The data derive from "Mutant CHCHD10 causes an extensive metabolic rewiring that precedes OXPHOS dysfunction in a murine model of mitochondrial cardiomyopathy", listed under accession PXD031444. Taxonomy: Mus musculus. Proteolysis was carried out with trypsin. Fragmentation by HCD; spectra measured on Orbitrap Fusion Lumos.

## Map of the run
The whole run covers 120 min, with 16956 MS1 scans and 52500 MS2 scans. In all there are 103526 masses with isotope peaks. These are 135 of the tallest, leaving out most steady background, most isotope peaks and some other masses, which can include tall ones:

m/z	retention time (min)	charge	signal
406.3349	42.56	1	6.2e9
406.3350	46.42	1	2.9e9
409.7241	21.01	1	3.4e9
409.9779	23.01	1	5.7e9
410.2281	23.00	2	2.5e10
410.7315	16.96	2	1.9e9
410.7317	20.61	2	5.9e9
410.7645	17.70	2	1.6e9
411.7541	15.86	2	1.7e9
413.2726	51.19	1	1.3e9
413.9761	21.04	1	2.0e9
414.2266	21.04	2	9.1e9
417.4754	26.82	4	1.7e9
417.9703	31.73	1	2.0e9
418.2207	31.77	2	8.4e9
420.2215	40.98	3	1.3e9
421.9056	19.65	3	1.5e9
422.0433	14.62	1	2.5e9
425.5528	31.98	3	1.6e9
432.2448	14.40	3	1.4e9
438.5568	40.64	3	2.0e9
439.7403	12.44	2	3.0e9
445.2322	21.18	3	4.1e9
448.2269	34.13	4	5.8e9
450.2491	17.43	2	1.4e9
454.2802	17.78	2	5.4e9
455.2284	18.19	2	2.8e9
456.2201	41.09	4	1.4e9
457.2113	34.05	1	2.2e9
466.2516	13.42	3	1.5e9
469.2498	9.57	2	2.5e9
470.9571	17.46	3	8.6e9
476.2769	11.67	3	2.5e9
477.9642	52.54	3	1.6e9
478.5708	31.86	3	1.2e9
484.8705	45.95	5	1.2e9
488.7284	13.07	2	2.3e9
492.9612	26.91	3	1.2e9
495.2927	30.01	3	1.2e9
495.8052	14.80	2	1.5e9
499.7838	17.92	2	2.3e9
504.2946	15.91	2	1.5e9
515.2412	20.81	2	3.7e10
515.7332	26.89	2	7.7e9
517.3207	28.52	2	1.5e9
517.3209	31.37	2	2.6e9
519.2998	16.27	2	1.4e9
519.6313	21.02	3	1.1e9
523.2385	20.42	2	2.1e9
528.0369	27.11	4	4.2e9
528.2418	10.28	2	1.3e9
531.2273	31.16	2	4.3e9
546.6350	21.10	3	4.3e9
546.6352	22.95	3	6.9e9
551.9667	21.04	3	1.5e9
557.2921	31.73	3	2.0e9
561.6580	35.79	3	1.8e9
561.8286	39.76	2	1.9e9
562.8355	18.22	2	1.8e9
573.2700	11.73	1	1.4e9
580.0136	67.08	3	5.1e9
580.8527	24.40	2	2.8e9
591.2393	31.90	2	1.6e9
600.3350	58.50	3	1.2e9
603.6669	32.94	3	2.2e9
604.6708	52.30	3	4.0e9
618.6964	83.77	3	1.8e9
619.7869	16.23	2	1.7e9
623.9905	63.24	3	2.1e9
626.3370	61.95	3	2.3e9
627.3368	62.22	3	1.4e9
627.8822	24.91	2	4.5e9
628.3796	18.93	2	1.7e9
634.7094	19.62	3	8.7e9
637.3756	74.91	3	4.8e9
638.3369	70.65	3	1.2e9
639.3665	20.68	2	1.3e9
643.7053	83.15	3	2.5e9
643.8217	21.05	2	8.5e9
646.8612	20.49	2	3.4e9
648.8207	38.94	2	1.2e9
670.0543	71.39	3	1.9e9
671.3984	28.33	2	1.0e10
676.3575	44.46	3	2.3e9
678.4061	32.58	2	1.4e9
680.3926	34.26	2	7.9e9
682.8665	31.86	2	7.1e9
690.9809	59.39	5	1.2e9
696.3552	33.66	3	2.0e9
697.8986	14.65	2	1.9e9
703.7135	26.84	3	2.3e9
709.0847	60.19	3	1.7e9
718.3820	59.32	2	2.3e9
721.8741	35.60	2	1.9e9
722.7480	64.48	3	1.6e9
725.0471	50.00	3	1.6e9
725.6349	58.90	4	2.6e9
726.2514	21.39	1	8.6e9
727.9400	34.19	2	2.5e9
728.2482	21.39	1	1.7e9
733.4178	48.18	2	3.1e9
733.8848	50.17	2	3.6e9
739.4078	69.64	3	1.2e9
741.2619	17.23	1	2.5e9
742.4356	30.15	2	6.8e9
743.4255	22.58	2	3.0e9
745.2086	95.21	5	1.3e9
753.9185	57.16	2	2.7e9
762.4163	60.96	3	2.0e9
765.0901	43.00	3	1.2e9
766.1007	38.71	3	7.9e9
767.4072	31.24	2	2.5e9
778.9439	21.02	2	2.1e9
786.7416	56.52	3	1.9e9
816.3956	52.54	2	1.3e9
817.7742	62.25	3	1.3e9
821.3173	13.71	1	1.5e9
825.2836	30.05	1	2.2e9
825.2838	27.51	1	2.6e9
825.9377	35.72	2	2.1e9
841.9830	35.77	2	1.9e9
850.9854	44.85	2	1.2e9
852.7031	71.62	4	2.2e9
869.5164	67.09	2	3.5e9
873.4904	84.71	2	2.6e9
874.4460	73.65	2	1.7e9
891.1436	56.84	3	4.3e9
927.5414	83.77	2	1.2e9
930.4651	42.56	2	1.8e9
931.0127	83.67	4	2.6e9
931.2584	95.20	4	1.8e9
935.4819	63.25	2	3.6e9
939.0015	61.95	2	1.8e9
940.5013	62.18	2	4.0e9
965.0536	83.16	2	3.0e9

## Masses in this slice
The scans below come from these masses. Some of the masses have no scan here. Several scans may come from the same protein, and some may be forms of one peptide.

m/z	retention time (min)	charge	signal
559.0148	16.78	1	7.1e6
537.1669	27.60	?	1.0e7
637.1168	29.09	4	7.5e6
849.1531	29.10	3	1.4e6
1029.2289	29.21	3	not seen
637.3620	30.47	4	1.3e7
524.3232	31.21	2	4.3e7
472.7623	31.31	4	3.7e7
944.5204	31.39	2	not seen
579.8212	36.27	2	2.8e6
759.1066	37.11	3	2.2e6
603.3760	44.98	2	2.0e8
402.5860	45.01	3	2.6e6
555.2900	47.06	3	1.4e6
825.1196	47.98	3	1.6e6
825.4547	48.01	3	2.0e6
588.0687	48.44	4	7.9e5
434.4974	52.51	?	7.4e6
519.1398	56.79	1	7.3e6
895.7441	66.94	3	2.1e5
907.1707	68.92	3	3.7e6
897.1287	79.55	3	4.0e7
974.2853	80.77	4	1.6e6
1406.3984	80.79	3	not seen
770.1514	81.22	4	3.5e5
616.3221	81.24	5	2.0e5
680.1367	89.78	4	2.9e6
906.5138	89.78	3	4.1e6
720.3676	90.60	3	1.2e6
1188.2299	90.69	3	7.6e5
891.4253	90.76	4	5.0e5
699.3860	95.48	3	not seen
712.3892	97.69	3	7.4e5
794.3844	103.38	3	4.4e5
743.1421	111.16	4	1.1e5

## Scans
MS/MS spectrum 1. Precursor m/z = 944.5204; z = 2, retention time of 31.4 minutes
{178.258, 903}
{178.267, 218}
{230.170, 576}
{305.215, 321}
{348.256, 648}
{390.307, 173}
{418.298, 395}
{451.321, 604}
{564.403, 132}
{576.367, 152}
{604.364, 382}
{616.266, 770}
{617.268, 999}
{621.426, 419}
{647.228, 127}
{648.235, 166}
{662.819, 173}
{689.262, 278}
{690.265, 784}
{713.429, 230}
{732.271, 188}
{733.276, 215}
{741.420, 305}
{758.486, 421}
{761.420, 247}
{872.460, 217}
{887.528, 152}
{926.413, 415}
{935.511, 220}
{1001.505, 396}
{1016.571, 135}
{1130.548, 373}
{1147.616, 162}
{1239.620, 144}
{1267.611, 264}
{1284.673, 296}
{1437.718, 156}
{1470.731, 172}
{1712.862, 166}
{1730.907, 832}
Fragment assignments: 451.321: y1, 564.403: y2, 621.426: y3, 758.486: y4, 887.528: y5, 1016.571: y6, 1147.616: y7, 1284.673: y8, 1470.731: y10, 418.298: b1, 604.364: b3, 741.420: b4, 872.460: b5, 1001.505: b6, 1130.548: b7, 1267.611: b8, 662.819: b9(2+), 1437.718: b10, 390.307: a1, 576.367: a3, 713.429: a4, 1239.620: a8, 935.511: precursor-H2O(2+), 305.215: whole tag
Plausible peptides: {"(tmtpro)-IGEHMEEHGIK(tmtpro)": "very strong, 99%"}
Source protein: Thioredoxin reductase 1, cytoplasmic (Txnrd1, Q9JMH6)

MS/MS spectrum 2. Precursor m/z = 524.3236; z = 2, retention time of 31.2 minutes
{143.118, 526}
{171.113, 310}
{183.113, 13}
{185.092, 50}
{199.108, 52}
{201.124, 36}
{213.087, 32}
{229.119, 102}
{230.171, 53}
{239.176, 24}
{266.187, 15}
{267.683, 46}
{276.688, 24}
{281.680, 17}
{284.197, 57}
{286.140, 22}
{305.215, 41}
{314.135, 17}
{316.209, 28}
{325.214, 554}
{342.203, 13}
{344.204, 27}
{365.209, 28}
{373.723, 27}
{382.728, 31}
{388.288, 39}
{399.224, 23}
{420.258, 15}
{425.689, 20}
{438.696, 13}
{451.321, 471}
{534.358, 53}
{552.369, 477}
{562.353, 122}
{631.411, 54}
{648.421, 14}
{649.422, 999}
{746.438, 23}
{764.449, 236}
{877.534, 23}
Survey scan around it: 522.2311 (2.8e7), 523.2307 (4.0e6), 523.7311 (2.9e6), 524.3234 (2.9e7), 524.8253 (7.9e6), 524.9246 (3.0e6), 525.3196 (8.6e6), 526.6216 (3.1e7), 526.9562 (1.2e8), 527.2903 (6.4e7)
Fragment assignments: 451.321: y1, 552.369: y2, 649.422: y3, 764.449: y4, 382.728: y4(2+), 877.534: y5, 171.113: b2, 284.197: b3, 399.224: b4, 534.358: y2-H2O, 631.411: y3-H2O, 746.438: y4-H2O, 373.723: y4-H2O(2+), 266.187: b3-H2O, 143.118: a2, 185.092: internal-DP-CO, 199.108: internal-PT, 201.124: internal-ID-CO, 213.087: internal-DP, 229.119: internal-ID, 314.135: internal-DPT, 342.203: internal-IID, 305.215: whole tag
Plausible peptides: {"GIIDPTK(tmtpro)": "very strong, 98%"}
Source protein: 60 kDa heat shock protein, mitochondrial (Hspd1, P63038) (or a close relative)

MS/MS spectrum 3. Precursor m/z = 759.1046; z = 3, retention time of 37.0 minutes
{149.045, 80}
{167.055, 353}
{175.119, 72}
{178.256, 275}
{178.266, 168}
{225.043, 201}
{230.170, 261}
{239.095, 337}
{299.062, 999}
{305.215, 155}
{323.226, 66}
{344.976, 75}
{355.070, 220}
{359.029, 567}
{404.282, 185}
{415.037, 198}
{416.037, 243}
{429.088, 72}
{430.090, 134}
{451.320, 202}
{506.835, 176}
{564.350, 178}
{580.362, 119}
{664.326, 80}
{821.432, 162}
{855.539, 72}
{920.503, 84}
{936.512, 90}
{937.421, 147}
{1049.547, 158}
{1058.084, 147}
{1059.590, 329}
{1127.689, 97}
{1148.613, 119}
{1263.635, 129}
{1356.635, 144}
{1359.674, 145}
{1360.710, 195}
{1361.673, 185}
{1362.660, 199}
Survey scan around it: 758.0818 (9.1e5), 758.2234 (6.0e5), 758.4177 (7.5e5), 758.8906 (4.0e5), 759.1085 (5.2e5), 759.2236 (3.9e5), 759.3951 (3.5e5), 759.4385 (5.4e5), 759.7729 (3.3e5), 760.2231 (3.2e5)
Fragment assignments: 451.320: y1, 506.835: y3(2+), 1127.689: y4, 564.350: y4(2+), 936.512: y12(2+), 404.282: b1, 821.432: b6, 920.503: b7, 1049.547: b8, 1148.613: b9, 1263.635: b10, 305.215: whole tag
Plausible peptides: {"(tmtpro)-VGGTSDVEVN(deam)EK(tmtpro)K(tmtpro)": "very strong, 98%"}
Source protein: 60 kDa heat shock protein, mitochondrial (Hspd1, P63038)

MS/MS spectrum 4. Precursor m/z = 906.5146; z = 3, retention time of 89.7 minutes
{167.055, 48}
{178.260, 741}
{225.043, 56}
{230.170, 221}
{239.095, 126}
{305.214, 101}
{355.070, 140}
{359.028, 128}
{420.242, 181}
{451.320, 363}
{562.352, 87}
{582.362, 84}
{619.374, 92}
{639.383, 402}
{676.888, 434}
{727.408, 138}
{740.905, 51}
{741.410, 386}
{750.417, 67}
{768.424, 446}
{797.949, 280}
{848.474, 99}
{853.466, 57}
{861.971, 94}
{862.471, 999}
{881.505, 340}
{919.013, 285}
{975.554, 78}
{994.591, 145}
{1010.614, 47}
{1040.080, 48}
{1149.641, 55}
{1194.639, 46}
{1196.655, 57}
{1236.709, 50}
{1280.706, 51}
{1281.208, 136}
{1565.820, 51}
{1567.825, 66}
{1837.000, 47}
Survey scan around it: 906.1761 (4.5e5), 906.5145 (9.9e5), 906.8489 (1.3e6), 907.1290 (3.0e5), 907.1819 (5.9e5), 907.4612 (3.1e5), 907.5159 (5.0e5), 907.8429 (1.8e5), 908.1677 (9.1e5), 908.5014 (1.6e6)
Fragment assignments: 451.320: y1, 582.362: y2, 639.383: y3, 768.424: y4, 881.505: y5, 994.591: y6, 1236.709: y8, 740.905: y10(2+), 1149.641: y15(2+), 420.242: b1, 1010.614: b4, 562.352: b5(2+), 619.374: b6(2+), 676.888: b7(2+), 741.410: b8(2+), 797.949: b9(2+), 862.471: b10(2+), 1837.000: b11, 919.013: b11(2+), 975.554: b12(2+), 1040.080: b13(2+), 750.417: y4-H2O, 853.466: b10-H2O(2+), 305.214: whole tag
Plausible peptides: {"(tmtpro)-DGK(tmtpro)TLNDELEIIEGMK(tmtpro)": "very strong, 99%"}
Source protein: 60 kDa heat shock protein, mitochondrial (Hspd1, P63038)

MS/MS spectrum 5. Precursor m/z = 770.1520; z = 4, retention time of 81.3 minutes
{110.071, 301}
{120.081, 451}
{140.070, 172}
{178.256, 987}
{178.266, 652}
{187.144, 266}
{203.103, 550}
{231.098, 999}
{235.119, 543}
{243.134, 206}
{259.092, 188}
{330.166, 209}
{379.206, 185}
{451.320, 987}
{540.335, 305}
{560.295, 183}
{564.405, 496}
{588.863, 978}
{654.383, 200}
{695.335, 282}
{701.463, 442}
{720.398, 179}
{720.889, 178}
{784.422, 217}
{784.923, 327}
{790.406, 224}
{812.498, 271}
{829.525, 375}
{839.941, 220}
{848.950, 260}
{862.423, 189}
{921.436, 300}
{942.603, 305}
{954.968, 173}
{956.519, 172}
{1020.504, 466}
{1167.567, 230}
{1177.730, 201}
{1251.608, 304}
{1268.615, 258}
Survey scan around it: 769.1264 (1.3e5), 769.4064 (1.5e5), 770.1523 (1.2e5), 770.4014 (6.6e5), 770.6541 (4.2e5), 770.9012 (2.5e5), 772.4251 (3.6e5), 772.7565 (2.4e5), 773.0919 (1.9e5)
Fragment assignments: 451.320: y1, 564.405: y2, 701.463: y3, 829.525: y4, 942.603: y5, 540.335: y6(2+), 588.863: y7(2+), 654.383: y8(2+), 784.422: y10(2+), 848.950: y11(2+), 231.098: b2, 330.166: b3, 695.335: b6, 921.436: b8, 1020.504: b9, 1167.567: b10, 1268.615: b11, 812.498: y4-NH3, 839.941: y11-H2O(2+), 203.103: a2, 235.119: internal-HP, 243.134: internal-IE, 259.092: internal-EE, 110.071: imm(H), 120.081: imm(F), 784.923: y10(2+) M+1
Plausible peptides: {"TEVVEHPEVFTIEEMMPHIQHLK(tmtpro)": "very strong, 99%"}
Source protein: Prolyl-tRNA synthetase associated domain-containing protein 1 (Prorsd1, Q9D820)

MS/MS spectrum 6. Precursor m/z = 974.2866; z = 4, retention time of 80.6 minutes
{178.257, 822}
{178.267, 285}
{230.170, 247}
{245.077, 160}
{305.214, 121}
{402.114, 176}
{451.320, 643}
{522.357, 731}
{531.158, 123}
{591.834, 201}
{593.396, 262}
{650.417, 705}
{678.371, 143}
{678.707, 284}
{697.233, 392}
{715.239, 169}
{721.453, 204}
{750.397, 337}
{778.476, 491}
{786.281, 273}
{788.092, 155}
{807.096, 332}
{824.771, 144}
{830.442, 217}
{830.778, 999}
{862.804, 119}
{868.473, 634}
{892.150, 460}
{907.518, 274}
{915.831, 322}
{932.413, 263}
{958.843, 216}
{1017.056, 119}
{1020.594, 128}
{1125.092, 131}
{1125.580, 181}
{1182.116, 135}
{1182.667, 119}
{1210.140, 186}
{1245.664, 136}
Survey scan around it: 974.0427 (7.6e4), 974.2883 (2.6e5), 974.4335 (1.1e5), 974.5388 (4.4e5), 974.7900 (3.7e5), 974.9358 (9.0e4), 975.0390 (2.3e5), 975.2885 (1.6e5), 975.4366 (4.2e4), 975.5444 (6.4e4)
Fragment assignments: 451.320: y1, 522.357: y2, 593.396: y3, 650.417: y4, 721.453: y5, 778.476: y6, 907.518: y7, 1020.594: y8, 1182.667: b5, 591.834: b5(2+), 1017.056: b10(2+), 678.371: b10(3+), 1125.092: b12(2+), 750.397: b12(3+), 788.092: b13(3+), 1210.140: b14(2+), 807.096: b14(3+), 1245.664: b15(2+), 830.778: b15(3+), 868.473: b16(3+), 892.150: b17(3+), 915.831: b18(3+), 958.843: b19(3+), 245.077: internal-ED, 305.214: whole tag, 678.707: b10(3+) M+1
Plausible peptides: {"(tmtpro)-NK(tmtpro)SEDSTK(tmtpro)DDTDLGALAAEIEGAGAAK(tmtpro)": "very strong, 99%"}
Source protein: Eukaryotic translation initiation factor 5B (Eif5b, Q05D44)

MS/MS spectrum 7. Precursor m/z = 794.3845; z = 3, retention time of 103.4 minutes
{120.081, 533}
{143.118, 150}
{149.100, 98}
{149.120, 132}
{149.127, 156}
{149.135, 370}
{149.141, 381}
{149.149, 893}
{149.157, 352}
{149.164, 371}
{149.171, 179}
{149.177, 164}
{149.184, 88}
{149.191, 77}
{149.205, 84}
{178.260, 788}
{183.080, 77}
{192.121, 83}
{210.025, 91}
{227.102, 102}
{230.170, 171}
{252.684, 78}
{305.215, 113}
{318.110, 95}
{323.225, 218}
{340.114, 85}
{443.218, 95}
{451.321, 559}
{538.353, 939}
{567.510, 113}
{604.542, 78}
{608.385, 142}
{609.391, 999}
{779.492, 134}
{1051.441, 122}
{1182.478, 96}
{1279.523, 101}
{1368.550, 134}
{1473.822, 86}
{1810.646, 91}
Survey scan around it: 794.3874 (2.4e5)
Fragment assignments: 451.321: y1, 538.353: y2, 609.391: y3, 779.492: y5, 1051.441: b10, 1182.478: b11, 1368.550: b13, 143.118: a2, 318.110: internal-EGM, 120.081: imm(F), 305.215: whole tag
Plausible peptides: {"LGMTDAFEEGMADFSGIASK(tmtpro)": "strong, 90%"}
Source protein: NK13 (Serpinb6b, O08804)

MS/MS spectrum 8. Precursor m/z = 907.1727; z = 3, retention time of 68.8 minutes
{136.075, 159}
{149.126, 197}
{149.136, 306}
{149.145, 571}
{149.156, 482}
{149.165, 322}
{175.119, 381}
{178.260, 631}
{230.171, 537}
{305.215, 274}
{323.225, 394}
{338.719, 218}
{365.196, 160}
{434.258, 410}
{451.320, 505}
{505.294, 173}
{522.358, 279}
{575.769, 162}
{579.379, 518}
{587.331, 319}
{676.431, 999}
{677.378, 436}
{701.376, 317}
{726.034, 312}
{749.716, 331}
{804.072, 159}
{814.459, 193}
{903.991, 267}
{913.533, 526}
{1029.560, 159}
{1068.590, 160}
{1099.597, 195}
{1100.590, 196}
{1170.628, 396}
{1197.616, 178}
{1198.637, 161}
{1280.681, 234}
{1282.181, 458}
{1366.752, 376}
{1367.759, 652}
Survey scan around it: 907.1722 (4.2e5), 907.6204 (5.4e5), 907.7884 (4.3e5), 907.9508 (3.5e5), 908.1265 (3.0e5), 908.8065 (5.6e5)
Fragment assignments: 175.119: y1, 587.331: y5, 701.376: y6, 814.459: y7, 913.533: y8, 1099.597: y10, 1170.628: y11, 1366.752: y13, 434.258: b1, 505.294: b2, 677.378: b7(2+), 903.991: b12(2+), 305.215: whole tag
Plausible peptides: {"(tmtpro)-EAGTK(tmtpro)EEPVAADVINPMALR": "very strong, 99%"}
Source protein: U4/U6.U5 tri-snRNP-associated protein 1 (Sart1, Q9Z315)

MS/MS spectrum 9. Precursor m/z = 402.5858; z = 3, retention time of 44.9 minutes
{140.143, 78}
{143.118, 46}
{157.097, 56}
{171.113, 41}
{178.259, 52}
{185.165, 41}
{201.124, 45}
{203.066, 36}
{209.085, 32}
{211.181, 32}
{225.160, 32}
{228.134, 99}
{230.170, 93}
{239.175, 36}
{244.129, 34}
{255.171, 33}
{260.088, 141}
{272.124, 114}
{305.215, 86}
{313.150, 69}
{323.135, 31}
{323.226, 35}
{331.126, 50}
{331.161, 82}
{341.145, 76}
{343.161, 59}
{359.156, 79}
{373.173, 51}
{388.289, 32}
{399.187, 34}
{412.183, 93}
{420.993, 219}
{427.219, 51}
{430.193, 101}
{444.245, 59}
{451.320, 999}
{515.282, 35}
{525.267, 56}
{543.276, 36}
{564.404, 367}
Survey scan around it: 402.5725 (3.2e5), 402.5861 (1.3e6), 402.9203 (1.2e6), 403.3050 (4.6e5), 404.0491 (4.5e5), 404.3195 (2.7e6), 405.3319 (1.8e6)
Fragment assignments: 451.320: y1, 564.404: y2, 201.124: b2, 373.173: b4, 543.276: b6, 525.267: b6-H2O, 515.282: a6, 143.118: internal-VA-CO, 157.097: internal-GV, 171.113: internal-VA, 203.066: internal-SD, 228.134: internal-GVA, 260.088: internal-SDG, 272.124: internal-DGV, 343.161: internal-DGVA, 359.156: internal-SDGV, 305.215: whole tag
Plausible peptides: {"LSDGVAVLK(tmtpro)": "very strong, 99%"}
Source protein: 60 kDa heat shock protein, mitochondrial (Hspd1, P63038)

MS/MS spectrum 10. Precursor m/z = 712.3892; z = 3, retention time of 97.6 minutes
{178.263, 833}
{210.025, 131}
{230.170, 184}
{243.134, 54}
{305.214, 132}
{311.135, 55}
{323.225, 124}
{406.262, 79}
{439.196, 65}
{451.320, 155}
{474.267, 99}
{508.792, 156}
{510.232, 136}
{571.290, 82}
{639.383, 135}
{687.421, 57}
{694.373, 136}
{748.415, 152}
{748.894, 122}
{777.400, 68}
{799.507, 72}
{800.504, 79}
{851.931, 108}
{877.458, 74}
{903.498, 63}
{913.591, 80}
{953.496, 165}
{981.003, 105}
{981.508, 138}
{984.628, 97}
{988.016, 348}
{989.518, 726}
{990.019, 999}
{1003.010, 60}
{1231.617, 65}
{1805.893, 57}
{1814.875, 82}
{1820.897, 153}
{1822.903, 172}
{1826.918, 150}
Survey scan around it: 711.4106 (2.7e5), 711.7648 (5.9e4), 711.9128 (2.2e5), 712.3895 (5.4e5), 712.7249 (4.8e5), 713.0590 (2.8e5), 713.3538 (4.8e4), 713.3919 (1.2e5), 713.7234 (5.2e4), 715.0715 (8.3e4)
Fragment assignments: 451.320: y1, 639.383: y3, 903.498: y5, 508.792: y6(2+), 694.373: y9(2+), 406.262: b1, 748.415: b4, 877.458: b5, 305.214: whole tag
Plausible peptides: {"(tmtpro)-TLNDELEIIEGMK(tmtpro), carrying a sodium ion in place of a proton (+21.982 Da) at an undetermined site": "weak, 40%"}
Source protein: 60 kDa heat shock protein, mitochondrial (Hspd1, P63038), if the peptide is right

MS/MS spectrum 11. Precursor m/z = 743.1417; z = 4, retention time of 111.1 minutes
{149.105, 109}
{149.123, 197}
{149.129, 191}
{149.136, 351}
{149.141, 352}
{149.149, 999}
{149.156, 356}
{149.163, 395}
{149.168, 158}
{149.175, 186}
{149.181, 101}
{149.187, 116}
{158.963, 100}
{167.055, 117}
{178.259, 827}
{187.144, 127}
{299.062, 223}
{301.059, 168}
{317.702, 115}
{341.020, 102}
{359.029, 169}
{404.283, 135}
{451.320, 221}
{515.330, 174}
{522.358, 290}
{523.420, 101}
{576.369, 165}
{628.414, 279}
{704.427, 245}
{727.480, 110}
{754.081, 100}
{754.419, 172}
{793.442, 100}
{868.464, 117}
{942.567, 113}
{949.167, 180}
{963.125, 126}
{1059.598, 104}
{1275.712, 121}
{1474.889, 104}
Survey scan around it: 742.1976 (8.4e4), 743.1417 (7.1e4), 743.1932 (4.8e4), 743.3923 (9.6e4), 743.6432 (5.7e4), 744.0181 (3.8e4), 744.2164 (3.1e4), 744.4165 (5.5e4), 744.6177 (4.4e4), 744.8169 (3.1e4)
Fragment assignments: 515.330: y5, 628.414: y6, 727.480: y7, 942.567: y9, 1275.712: y12, 404.283: b1, 576.369: b3, 704.427: b4
Plausible peptides: {"(tmtpro)-VTAQSTNSEETIEGEFNTVLLAVGR": "strong, 90%"}
Source protein: Thioredoxin reductase 1, cytoplasmic (Txnrd1, Q9JMH6)

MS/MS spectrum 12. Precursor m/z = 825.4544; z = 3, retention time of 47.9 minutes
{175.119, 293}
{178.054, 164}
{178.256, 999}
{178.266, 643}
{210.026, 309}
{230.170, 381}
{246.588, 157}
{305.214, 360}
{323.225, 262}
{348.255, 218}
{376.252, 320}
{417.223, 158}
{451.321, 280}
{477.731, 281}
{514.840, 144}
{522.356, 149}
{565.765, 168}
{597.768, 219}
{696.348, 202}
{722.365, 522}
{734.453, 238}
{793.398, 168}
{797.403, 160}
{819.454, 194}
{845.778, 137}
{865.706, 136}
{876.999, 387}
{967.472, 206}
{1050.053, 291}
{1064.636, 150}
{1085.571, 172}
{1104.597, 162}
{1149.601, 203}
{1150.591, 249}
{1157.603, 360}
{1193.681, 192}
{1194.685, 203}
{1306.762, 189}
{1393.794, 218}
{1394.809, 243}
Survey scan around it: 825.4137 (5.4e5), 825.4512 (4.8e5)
Fragment assignments: 175.119: y1, 1064.636: y6, 1193.681: y7, 1306.762: y8, 1393.794: y9, 376.252: b1, 722.365: b5, 793.398: b6, 967.472: b8, 348.255: a1, 305.214: whole tag, 1194.685: y7 M+1, 1394.809: y9 M+1
Plausible peptides: {"(tmtpro)-ASSGDASSLSIEETNK(tmtpro)LR selected as M+1": "very strong, 99%"}
Source protein: U4/U6.U5 tri-snRNP-associated protein 1 (Sart1, Q9Z315)

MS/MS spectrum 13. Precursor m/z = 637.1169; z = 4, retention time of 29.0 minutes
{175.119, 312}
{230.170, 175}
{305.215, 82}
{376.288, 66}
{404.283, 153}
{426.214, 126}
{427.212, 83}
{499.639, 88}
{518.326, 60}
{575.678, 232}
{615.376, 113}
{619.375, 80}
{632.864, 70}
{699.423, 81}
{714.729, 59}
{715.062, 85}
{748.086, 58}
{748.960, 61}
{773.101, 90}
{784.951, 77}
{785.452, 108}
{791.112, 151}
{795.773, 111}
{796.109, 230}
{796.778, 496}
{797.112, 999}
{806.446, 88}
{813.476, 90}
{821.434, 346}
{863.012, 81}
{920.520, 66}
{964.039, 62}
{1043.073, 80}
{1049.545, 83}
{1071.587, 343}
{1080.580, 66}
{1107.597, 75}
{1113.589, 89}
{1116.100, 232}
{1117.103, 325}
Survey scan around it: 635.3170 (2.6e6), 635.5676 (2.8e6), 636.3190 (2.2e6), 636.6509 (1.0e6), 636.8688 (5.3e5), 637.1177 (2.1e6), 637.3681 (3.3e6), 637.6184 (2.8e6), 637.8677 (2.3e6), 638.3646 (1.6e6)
Relative to scan 3, this peptide measures about 270.15 Da heavier. Recurring here: that scan's b1, b6 and b8. Shifted by that mass, divided by the ion's charge: that scan's y4(2+) to 699.423 (y6(2+) here), y12(2+) to 1071.587 (y14(2+) here).
Fragment assignments: 175.119: y1, 699.423: y6(2+), 748.960: y7(2+), 499.639: y7(3+), 813.476: y8(2+), 863.012: y9(2+), 575.678: y9(3+), 920.520: y10(2+), 964.039: y11(2+), 1043.073: y13(2+), 1071.587: y14(2+), 714.729: y14(3+), 404.283: b1, 518.326: b3, 619.375: b4, 821.434: b6, 1049.545: b8, 791.112: b14(3+), 376.288: a1, 632.864: precursor-NH3(4+), 305.215: whole tag, 715.062: y14(3+) M+1
Plausible peptides: {"(tmtpro)-VGGTSDVEVNEK(tmtpro)K(tmtpro)DR": "very strong, 99%"}
Source protein: 60 kDa heat shock protein, mitochondrial (Hspd1, P63038)

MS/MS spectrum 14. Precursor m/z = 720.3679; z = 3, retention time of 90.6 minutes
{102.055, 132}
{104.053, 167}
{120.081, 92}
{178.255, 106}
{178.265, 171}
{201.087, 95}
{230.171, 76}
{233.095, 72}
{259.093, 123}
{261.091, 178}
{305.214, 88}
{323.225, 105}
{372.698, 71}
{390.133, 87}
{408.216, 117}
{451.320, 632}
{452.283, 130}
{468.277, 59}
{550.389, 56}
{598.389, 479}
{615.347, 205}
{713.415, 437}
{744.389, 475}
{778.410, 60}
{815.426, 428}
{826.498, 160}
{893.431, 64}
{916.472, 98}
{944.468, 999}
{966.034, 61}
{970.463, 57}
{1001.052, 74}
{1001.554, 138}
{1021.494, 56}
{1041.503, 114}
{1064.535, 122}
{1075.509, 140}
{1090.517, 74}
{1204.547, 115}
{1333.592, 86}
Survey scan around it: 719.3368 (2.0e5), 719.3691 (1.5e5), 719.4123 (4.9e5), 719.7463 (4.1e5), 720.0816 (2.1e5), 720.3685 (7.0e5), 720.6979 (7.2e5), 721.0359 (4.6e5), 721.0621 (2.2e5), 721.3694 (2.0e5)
Fragment assignments: 451.320: y1, 598.389: y2, 713.415: y3, 826.498: y4, 452.283: b1, 615.347: b2, 744.389: b3, 815.426: b4, 944.468: b5, 1075.509: b6, 1204.547: b7, 1333.592: b8, 916.472: a5, 201.087: internal-EA, 233.095: internal-EM-CO, 259.093: internal-EE, 261.091: internal-EM, 390.133: internal-EME, 102.055: imm(E), 104.053: imm(M), 120.081: imm(F), 305.214: whole tag
Plausible peptides: {"(tmtpro)-FYEAEMEELDFK(tmtpro)": "very strong, 99%"}
Source protein: NK13 (Serpinb6b, O08804)

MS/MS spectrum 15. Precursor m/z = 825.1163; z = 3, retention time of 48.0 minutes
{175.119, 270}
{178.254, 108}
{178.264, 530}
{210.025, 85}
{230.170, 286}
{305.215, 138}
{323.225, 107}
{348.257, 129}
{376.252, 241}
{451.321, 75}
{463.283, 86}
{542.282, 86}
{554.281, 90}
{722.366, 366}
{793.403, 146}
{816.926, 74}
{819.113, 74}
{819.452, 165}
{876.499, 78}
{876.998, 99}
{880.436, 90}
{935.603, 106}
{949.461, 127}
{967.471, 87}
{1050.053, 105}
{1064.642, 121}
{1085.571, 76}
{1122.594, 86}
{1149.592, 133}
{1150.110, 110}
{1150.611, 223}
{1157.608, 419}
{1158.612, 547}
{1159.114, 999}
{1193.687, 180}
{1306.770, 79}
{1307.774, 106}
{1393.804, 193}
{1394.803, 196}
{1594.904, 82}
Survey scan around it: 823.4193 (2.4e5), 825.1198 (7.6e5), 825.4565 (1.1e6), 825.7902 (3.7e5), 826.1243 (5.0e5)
Fragment assignments: 175.119: y1, 935.603: y5, 1064.642: y6, 1193.687: y7, 1306.770: y8, 1393.804: y9, 876.499: y13(2+), 376.252: b1, 463.283: b2, 722.366: b5, 793.403: b6, 880.436: b7, 967.471: b8, 1150.110: b17(2+), 949.461: b8-H2O, 348.257: a1, 819.113: precursor-H2O(3+), 819.452: precursor-NH3(3+), 305.215: whole tag, 876.998: y13(2+) M+1, 1150.611: b17(2+) M+1, 1307.774: y8 M+1, 1394.803: y9 M+1
Plausible peptides: {"(tmtpro)-ASSGDASSLSIEETNK(tmtpro)LR": "very strong, 99%"}
Source protein: U4/U6.U5 tri-snRNP-associated protein 1 (Sart1, Q9Z315)

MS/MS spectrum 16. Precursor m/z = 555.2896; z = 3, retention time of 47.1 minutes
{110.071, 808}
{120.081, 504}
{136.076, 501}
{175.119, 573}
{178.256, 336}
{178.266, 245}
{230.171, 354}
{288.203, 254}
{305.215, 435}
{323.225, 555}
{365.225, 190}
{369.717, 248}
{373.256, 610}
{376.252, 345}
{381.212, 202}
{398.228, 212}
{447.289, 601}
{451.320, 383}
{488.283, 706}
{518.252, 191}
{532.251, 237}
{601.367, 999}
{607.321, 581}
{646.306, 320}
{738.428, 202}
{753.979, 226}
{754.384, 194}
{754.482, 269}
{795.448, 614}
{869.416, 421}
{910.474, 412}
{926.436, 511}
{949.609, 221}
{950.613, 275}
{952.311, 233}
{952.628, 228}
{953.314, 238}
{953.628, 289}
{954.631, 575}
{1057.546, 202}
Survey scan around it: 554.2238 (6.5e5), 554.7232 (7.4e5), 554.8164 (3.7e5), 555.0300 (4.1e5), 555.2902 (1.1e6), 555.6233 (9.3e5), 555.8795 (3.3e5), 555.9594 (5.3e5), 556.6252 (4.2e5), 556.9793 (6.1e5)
Fragment assignments: 175.119: y1, 373.256: y3, 488.283: y4, 601.367: y5, 738.428: y6, 369.717: y6(2+), 795.448: y7, 398.228: y7(2+), 910.474: y8, 1057.546: y9, 376.252: b1, 447.289: b2, 607.321: b3, 754.384: b4, 869.416: b5, 926.436: b6, 532.251: b7(2+), 646.306: b9(2+), 110.071: imm(H), 120.081: imm(F), 305.215: whole tag
Plausible peptides: {"(tmtpro)-AAC(cam)FDGHLDVVR": "very strong, 99%"}
Source protein: Protein fem-1 homolog A-A (Fem1aa, Q9Z2G1)

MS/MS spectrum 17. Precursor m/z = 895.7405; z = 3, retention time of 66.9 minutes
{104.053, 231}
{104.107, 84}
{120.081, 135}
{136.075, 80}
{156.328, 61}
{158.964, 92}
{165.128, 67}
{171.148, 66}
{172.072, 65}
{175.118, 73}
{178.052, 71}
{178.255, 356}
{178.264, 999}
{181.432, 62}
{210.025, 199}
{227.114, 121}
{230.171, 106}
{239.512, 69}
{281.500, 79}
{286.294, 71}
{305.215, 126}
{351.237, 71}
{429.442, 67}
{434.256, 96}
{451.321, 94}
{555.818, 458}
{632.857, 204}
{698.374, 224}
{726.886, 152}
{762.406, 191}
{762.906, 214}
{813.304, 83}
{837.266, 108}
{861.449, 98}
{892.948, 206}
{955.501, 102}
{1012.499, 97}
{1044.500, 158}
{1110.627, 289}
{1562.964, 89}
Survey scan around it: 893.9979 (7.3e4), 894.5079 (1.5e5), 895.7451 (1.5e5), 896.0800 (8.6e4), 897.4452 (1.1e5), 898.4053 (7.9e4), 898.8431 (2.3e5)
Fragment assignments: 434.256: b1, 1110.627: b4, 555.818: b4(2+), 632.857: b6(2+), 698.374: b7(2+), 726.886: b8(2+), 762.406: b9(2+), 892.948: b12(2+), 172.072: internal-GGG, 104.053: imm(M), 120.081: imm(F), 305.215: whole tag, 762.906: b9(2+) M+1
Plausible peptides: {"(tmtpro)-EEK(tmtpro)DPGMGAM(ox)GGMGGGMGGGMF": "moderate, 65%", "(tmtpro)-EEK(tmtpro)DPGMGAMGGM(ox)GGGMGGGMF": "very weak, 10%", "(tmtpro)-EEK(tmtpro)DPGMGAMGGMGGGMGGGM(ox)F": "very weak, 10%", "(tmtpro)-EEK(tmtpro)DPGMGAMGGMGGGM(ox)GGGMF": "very weak, 5%"}
Positional isomers that this scan does not fully resolve.
Source protein: 60 kDa heat shock protein, mitochondrial (Hspd1, P63038)

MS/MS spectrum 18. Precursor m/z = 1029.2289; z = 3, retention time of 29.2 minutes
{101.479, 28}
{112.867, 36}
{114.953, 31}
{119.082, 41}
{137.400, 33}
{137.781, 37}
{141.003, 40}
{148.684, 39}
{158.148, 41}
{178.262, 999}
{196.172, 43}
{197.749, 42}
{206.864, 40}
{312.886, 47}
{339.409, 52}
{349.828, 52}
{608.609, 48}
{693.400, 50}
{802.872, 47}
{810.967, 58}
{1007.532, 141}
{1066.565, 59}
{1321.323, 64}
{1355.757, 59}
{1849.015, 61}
Fragment assignments: none made
Plausible peptides: no confident match

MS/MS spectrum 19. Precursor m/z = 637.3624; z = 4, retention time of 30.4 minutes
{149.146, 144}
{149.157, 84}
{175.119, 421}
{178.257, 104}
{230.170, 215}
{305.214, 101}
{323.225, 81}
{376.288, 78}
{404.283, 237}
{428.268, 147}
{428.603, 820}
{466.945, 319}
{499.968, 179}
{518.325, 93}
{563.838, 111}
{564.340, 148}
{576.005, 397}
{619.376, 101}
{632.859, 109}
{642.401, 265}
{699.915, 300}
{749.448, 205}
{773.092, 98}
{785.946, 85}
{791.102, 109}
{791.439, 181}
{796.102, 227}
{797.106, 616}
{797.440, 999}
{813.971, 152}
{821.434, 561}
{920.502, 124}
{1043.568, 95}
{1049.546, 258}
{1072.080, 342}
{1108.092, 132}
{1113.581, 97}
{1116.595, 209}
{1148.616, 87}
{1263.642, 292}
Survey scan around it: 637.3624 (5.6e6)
Against scan 13, this peptide measures about 0.98 Da heavier. The peaks in common include that scan's b1, b3, b4, b6, b8 and y1. Shifted by that mass, divided by the ion's charge: that scan's b14(3+) to 791.439, y6(2+) to 699.915, y7(2+) to 749.448, y7(3+) to 499.968, y8(2+) to 813.971.
Fragment assignments: 175.119: y1, 642.401: y5(2+), 428.603: y5(3+), 699.915: y6(2+), 466.945: y6(3+), 749.448: y7(2+), 499.968: y7(3+), 813.971: y8(2+), 576.005: y9(3+), 1043.568: y13(2+), 1072.080: y14(2+), 404.283: b1, 518.325: b3, 619.376: b4, 821.434: b6, 920.502: b7, 1049.546: b8, 1148.616: b9, 1263.642: b10, 791.439: b14(3+), 376.288: a1, 632.859: precursor-H2O(4+), 305.214: whole tag
Plausible peptides: {"(tmtpro)-VGGTSDVEVN(deam)EK(tmtpro)K(tmtpro)DR": "very strong, 99%"}
Source protein: 60 kDa heat shock protein, mitochondrial (Hspd1, P63038)

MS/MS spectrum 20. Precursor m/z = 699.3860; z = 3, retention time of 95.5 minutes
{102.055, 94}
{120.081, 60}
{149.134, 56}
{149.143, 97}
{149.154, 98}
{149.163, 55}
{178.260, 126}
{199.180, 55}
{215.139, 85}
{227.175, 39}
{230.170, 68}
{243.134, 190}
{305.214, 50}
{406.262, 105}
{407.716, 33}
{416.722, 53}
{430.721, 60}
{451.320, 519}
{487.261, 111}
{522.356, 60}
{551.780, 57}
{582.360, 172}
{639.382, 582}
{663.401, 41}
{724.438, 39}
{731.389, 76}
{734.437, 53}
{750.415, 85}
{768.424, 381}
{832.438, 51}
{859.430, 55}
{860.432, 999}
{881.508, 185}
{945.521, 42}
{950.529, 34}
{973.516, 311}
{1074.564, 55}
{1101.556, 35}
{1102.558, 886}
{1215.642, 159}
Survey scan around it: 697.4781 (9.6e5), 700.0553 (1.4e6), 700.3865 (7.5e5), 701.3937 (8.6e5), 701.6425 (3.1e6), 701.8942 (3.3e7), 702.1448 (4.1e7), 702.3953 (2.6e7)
Against scan 4, the neutral mass is about 621.39 Da lighter. Shared peaks include scan 4's y1, y2, y3, y4 and y5.
Fragment assignments: 451.320: y1, 582.360: y2, 639.382: y3, 768.424: y4, 881.508: y5, 406.262: b1, 731.389: b4, 860.432: b5, 973.516: b6, 1102.558: b7, 1215.642: b8, 750.415: y4-H2O, 832.438: a5, 945.521: a6, 1074.564: a7, 199.180: internal-II-CO, 215.139: internal-EL-CO, 227.175: internal-II, 243.134: internal-EL, 102.055: imm(E), 305.214: whole tag
Plausible peptides: {"(tmtpro)-TLN(-nh3)DELEIIEGMK(tmtpro)": "moderate, 70%"}
Source protein: 60 kDa heat shock protein, mitochondrial (Hspd1, P63038), if the peptide is right

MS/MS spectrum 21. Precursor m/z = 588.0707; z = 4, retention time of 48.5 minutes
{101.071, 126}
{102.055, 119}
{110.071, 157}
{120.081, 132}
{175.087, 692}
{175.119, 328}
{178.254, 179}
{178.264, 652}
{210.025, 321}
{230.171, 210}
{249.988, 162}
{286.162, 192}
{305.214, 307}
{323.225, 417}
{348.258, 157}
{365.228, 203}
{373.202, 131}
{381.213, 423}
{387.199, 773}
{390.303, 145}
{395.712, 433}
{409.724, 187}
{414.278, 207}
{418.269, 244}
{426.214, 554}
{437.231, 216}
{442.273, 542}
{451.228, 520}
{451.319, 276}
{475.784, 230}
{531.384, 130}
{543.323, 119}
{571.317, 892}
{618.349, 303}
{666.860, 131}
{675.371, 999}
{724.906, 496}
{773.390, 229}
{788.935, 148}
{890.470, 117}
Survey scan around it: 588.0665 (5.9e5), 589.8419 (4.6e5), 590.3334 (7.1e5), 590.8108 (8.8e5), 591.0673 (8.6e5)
Fragment assignments: 175.119: y1, 418.269: y4(2+), 475.784: y5(2+), 618.349: y8(2+), 675.371: y9(2+), 724.906: y10(2+), 788.935: y11(2+), 442.273: b1, 571.317: b2, 286.162: b2(2+), 773.390: b3, 387.199: b3(2+), 451.228: b4(2+), 666.860: y9-NH3(2+), 414.278: a1, 543.323: a2, 101.071: imm(Q), 102.055: imm(E), 110.071: imm(H), 305.214: whole tag
Plausible peptides: {"(tmtpro)-HEW(ox)QVNGLDDIK(tmtpro)DR": "strong, 90%"}
Source protein: Cofilin-2 (Cfl2, P45591)

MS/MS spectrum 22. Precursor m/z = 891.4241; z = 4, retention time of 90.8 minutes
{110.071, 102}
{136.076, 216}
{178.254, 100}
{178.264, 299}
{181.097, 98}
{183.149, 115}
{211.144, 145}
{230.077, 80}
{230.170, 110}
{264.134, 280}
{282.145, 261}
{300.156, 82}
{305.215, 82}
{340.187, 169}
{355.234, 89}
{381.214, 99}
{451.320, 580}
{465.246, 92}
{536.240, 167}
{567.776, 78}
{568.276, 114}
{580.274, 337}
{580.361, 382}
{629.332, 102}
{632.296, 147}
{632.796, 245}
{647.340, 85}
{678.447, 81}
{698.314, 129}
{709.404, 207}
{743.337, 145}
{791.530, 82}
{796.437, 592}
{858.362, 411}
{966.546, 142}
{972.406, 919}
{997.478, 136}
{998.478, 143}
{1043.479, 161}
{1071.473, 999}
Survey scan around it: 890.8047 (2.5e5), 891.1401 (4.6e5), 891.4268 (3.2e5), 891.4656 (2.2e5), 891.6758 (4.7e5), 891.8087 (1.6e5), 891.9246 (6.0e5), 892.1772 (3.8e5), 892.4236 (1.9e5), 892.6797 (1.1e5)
Fragment assignments: 451.320: y1, 580.361: y2, 709.404: y3, 796.437: y4, 966.546: y6, 465.246: b1, 580.274: b2, 743.337: b3, 858.362: b4, 972.406: b5, 1071.473: b6, 1043.479: a6, 183.149: internal-PL-CO, 211.144: internal-PL, 230.077: internal-DN, 282.145: internal-PTT-H2O, 300.156: internal-PTT, 340.187: internal-PLE, 647.340: internal-PTTVFT, 136.076: imm(Y), 305.215: whole tag
Plausible peptides: {"(tmtpro)-C(cam)DYDNVPTTVFTPLEYGC(cam)C(cam)GLSEEK(tmtpro)": "strong, 90%"}
Source protein: Thioredoxin reductase 1, cytoplasmic (Txnrd1, Q9JMH6)

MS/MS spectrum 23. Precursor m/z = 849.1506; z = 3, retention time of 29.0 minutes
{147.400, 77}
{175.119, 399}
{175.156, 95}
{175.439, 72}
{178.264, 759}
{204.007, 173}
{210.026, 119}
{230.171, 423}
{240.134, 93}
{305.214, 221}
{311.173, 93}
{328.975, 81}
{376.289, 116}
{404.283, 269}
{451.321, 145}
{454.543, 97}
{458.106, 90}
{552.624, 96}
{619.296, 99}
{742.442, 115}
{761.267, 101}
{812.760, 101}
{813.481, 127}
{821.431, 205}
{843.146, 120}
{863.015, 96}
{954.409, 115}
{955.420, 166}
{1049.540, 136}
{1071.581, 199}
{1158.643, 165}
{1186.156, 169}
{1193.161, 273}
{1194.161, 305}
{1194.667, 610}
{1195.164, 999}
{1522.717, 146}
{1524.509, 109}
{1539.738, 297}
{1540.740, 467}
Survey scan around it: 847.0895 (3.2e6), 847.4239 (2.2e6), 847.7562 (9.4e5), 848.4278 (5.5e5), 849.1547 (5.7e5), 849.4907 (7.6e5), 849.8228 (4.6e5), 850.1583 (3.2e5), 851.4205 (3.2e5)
Same neutral mass as scan 13, in a different charge state and at about the same time. Shared peaks include that scan's b1, b6, b8, y1, y8(2+), y9(2+) and y14(2+).
Fragment assignments: 175.119: y1, 813.481: y8(2+), 863.015: y9(2+), 1071.581: y14(2+), 404.283: b1, 821.431: b6, 1049.540: b8, 1186.156: b14(2+), 376.289: a1, 843.146: precursor-H2O(3+), 305.214: whole tag
Plausible peptides: {"(tmtpro)-VGGTSDVEVNEK(tmtpro)K(tmtpro)DR": "strong, 90%"}
Source protein: 60 kDa heat shock protein, mitochondrial (Hspd1, P63038)

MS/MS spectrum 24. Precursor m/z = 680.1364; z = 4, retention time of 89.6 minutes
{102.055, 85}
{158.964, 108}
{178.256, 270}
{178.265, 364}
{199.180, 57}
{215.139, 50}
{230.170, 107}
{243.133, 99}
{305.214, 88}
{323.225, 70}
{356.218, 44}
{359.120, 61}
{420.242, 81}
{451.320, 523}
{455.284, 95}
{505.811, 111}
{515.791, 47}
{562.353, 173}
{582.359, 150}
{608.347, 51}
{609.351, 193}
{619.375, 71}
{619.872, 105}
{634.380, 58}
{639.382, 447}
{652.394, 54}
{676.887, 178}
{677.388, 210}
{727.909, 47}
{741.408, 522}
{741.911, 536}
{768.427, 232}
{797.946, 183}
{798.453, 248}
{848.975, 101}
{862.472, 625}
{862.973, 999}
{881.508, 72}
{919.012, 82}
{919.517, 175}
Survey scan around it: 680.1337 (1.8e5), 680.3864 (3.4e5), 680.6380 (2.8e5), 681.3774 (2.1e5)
The same neutral mass as scan 4, at another charge and at about the same time. Shared peaks include scan 4's b9(2+), b10(2+), b11(2+), y1, y2, y3, y4 and y5.
Fragment assignments: 451.320: y1, 582.359: y2, 639.382: y3, 768.427: y4, 881.508: y5, 420.242: b1, 455.284: b3(2+), 505.811: b4(2+), 562.353: b5(2+), 619.375: b6(2+), 676.887: b7(2+), 741.408: b8(2+), 797.946: b9(2+), 862.472: b10(2+), 919.012: b11(2+), 215.139: internal-TL, 243.133: internal-EL, 356.218: internal-LEI, 359.120: internal-NDE, 102.055: imm(E), 305.214: whole tag, 619.872: b6(2+) M+1, 677.388: b7(2+) M+1, 741.911: b8(2+) M+1, 798.453: b9(2+) M+1, 862.973: b10(2+) M+1, 919.517: b11(2+) M+1
Plausible peptides: {"(tmtpro)-DGK(tmtpro)TLNDELEIIEGMK(tmtpro)": "very strong, 99%"}
Source protein: 60 kDa heat shock protein, mitochondrial (Hspd1, P63038)

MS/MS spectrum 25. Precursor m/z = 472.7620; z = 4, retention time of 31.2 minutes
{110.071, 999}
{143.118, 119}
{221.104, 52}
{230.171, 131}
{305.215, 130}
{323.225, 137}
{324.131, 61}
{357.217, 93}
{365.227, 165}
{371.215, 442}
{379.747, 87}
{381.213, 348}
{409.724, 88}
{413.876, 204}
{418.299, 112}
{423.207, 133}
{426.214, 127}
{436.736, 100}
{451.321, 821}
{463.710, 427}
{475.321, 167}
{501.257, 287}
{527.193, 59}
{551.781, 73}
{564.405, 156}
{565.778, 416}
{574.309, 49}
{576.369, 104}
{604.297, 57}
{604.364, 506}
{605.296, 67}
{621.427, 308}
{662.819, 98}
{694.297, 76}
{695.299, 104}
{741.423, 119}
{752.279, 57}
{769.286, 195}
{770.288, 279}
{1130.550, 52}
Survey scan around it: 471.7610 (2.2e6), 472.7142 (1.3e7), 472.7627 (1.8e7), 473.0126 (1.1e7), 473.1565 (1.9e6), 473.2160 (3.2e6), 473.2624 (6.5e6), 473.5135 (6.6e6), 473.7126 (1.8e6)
Same neutral mass as scan 1, at another charge and at about the same time. Recurring here: scan 1's b1, b3, b4, b7, b9(2+), y1, y2 and y3.
Fragment assignments: 451.321: y1, 564.405: y2, 621.427: y3, 379.747: y4(2+), 574.309: y7(2+), 418.299: b1, 475.321: b2, 604.364: b3, 741.423: b4, 371.215: b4(2+), 436.736: b5(2+), 501.257: b6(2+), 1130.550: b7, 565.778: b7(2+), 423.207: b8(3+), 662.819: b9(2+), 576.369: a3, 324.131: internal-GEH, 527.193: internal-EHME, 110.071: imm(H), 305.215: whole tag
Plausible peptides: {"(tmtpro)-IGEHMEEHGIK(tmtpro)": "very strong, 99%"}
Source protein: Thioredoxin reductase 1, cytoplasmic (Txnrd1, Q9JMH6)

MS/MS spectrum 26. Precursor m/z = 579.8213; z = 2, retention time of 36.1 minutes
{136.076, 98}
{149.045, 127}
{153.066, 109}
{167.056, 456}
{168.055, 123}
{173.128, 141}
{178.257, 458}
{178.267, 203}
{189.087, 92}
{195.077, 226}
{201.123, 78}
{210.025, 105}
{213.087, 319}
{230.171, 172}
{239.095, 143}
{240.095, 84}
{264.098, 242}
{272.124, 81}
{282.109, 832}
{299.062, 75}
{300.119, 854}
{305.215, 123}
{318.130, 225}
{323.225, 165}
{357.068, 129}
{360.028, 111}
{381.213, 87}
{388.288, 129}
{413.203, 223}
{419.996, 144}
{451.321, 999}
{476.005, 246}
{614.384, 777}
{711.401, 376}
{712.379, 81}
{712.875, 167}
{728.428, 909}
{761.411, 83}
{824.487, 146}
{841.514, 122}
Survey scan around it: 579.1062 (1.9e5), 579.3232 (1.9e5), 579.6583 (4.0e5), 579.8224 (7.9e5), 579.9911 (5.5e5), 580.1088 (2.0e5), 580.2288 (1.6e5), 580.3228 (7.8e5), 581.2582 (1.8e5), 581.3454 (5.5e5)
Fragment assignments: 451.321: y1, 614.384: y2, 728.428: y3, 841.514: y4, 318.130: b3, 711.401: y3-NH3, 824.487: y4-NH3, 213.087: b2-H2O, 300.119: b3-H2O, 413.203: b4-H2O, 173.128: internal-SL-CO, 189.087: internal-TS, 201.123: internal-SL, 136.076: imm(Y), 305.215: whole tag
Plausible peptides: {"(ac)-STSLNYK(tmtpro)": "very strong, 99%"}
Source protein: Tripartite motif-containing 55 (Trim55, G3X8Y1)

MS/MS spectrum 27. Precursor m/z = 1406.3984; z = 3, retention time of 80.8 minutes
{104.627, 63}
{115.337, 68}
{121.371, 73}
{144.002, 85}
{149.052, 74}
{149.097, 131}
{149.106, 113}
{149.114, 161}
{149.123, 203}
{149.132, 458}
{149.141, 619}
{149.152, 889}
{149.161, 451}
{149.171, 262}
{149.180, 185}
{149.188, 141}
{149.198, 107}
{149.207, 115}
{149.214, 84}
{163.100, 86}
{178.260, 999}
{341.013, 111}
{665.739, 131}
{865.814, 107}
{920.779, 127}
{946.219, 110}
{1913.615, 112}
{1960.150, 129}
Fragment assignments: none made
Plausible peptides: no confident match

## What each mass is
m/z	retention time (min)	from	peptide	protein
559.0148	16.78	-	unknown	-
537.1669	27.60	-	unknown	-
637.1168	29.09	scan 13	(tmtpro)-VGGTSDVEVNEK(tmtpro)K(tmtpro)DR	Hspd1
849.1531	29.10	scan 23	(tmtpro)-VGGTSDVEVNEK(tmtpro)K(tmtpro)DR	Hspd1
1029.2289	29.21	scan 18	unknown	-
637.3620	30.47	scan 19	(tmtpro)-VGGTSDVEVN(deam)EK(tmtpro)K(tmtpro)DR	Hspd1
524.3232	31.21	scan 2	GIIDPTK(tmtpro)	Hspd1 (or a close relative)
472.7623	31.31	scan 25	(tmtpro)-IGEHMEEHGIK(tmtpro)	Txnrd1
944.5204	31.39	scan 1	(tmtpro)-IGEHMEEHGIK(tmtpro)	Txnrd1
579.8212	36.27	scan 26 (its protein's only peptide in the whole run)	(ac)-STSLNYK(tmtpro)	Trim55 (rests on one peptide)
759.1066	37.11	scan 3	(tmtpro)-VGGTSDVEVN(deam)EK(tmtpro)K(tmtpro)	Hspd1
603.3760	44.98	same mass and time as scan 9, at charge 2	LSDGVAVLK(tmtpro)	Hspd1
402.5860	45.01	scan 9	LSDGVAVLK(tmtpro)	Hspd1
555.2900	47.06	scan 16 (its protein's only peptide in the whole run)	(tmtpro)-AAC(cam)FDGHLDVVR	Fem1aa (rests on one peptide)
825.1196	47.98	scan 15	(tmtpro)-ASSGDASSLSIEETNK(tmtpro)LR	Sart1
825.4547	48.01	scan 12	(tmtpro)-ASSGDASSLSIEETNK(tmtpro)LR selected as M+1	Sart1
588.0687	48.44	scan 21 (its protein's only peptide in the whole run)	(tmtpro)-HEW(ox)QVNGLDDIK(tmtpro)DR	Cfl2 (rests on one peptide)
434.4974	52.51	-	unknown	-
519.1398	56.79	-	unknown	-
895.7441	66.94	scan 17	(tmtpro)-EEK(tmtpro)DPGMGAM(ox)GGMGGGMGGGMF (site uncertain)	Hspd1
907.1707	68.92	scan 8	(tmtpro)-EAGTK(tmtpro)EEPVAADVINPMALR	Sart1
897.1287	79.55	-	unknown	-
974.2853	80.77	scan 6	(tmtpro)-NK(tmtpro)SEDSTK(tmtpro)DDTDLGALAAEIEGAGAAK(tmtpro)	Eif5b
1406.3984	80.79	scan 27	unknown	-
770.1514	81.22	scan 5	TEVVEHPEVFTIEEMMPHIQHLK(tmtpro)	Prorsd1
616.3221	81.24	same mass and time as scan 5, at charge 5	TEVVEHPEVFTIEEMMPHIQHLK(tmtpro)	Prorsd1
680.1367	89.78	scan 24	(tmtpro)-DGK(tmtpro)TLNDELEIIEGMK(tmtpro)	Hspd1
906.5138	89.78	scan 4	(tmtpro)-DGK(tmtpro)TLNDELEIIEGMK(tmtpro)	Hspd1
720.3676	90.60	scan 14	(tmtpro)-FYEAEMEELDFK(tmtpro)	Serpinb6b
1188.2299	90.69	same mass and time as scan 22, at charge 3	(tmtpro)-C(cam)DYDNVPTTVFTPLEYGC(cam)C(cam)GLSEEK(tmtpro)	Txnrd1
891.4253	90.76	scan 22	(tmtpro)-C(cam)DYDNVPTTVFTPLEYGC(cam)C(cam)GLSEEK(tmtpro)	Txnrd1
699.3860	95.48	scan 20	(tmtpro)-TLN(-nh3)DELEIIEGMK(tmtpro) (uncertain)	Hspd1, if the peptide is right
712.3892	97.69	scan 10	(tmtpro)-TLNDELEIIEGMK(tmtpro) + a sodium ion in place of a proton (+21.982 Da) (site open) (only a guess)	Hspd1, if the peptide is right
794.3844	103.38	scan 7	LGMTDAFEEGMADFSGIASK(tmtpro)	Serpinb6b
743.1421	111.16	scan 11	(tmtpro)-VTAQSTNSEETIEGEFNTVLLAVGR	Txnrd1

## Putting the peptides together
- Scans 1, 11, 22 and 25: 3 peptides of Thioredoxin reductase 1, cytoplasmic (Txnrd1, Q9JMH6). These scans cover residues 350-360, 383-407 and 479-503 of its 613 residues.
- Scans 2, 3, 4, 9, 13, 17, 19, 23 and 24: 6 peptides of 60 kDa heat shock protein, mitochondrial (Hspd1, P63038). These scans cover residues 203-218, 397-420, 517-523 and 552-573 of its 573 residues. 1 of the peptides could also come from a close relative. Scans 10 and 20 may belong here too.
- Scans 7 and 14: 2 peptides of NK13 (Serpinb6b, O08804). These scans cover residues 115-126 and 291-310 of its 377 residues.
- Scans 8, 12 and 15: 2 peptides of U4/U6.U5 tri-snRNP-associated protein 1 (Sart1, Q9Z315). These scans cover residues 110-127 and 143-162 of its 806 residues.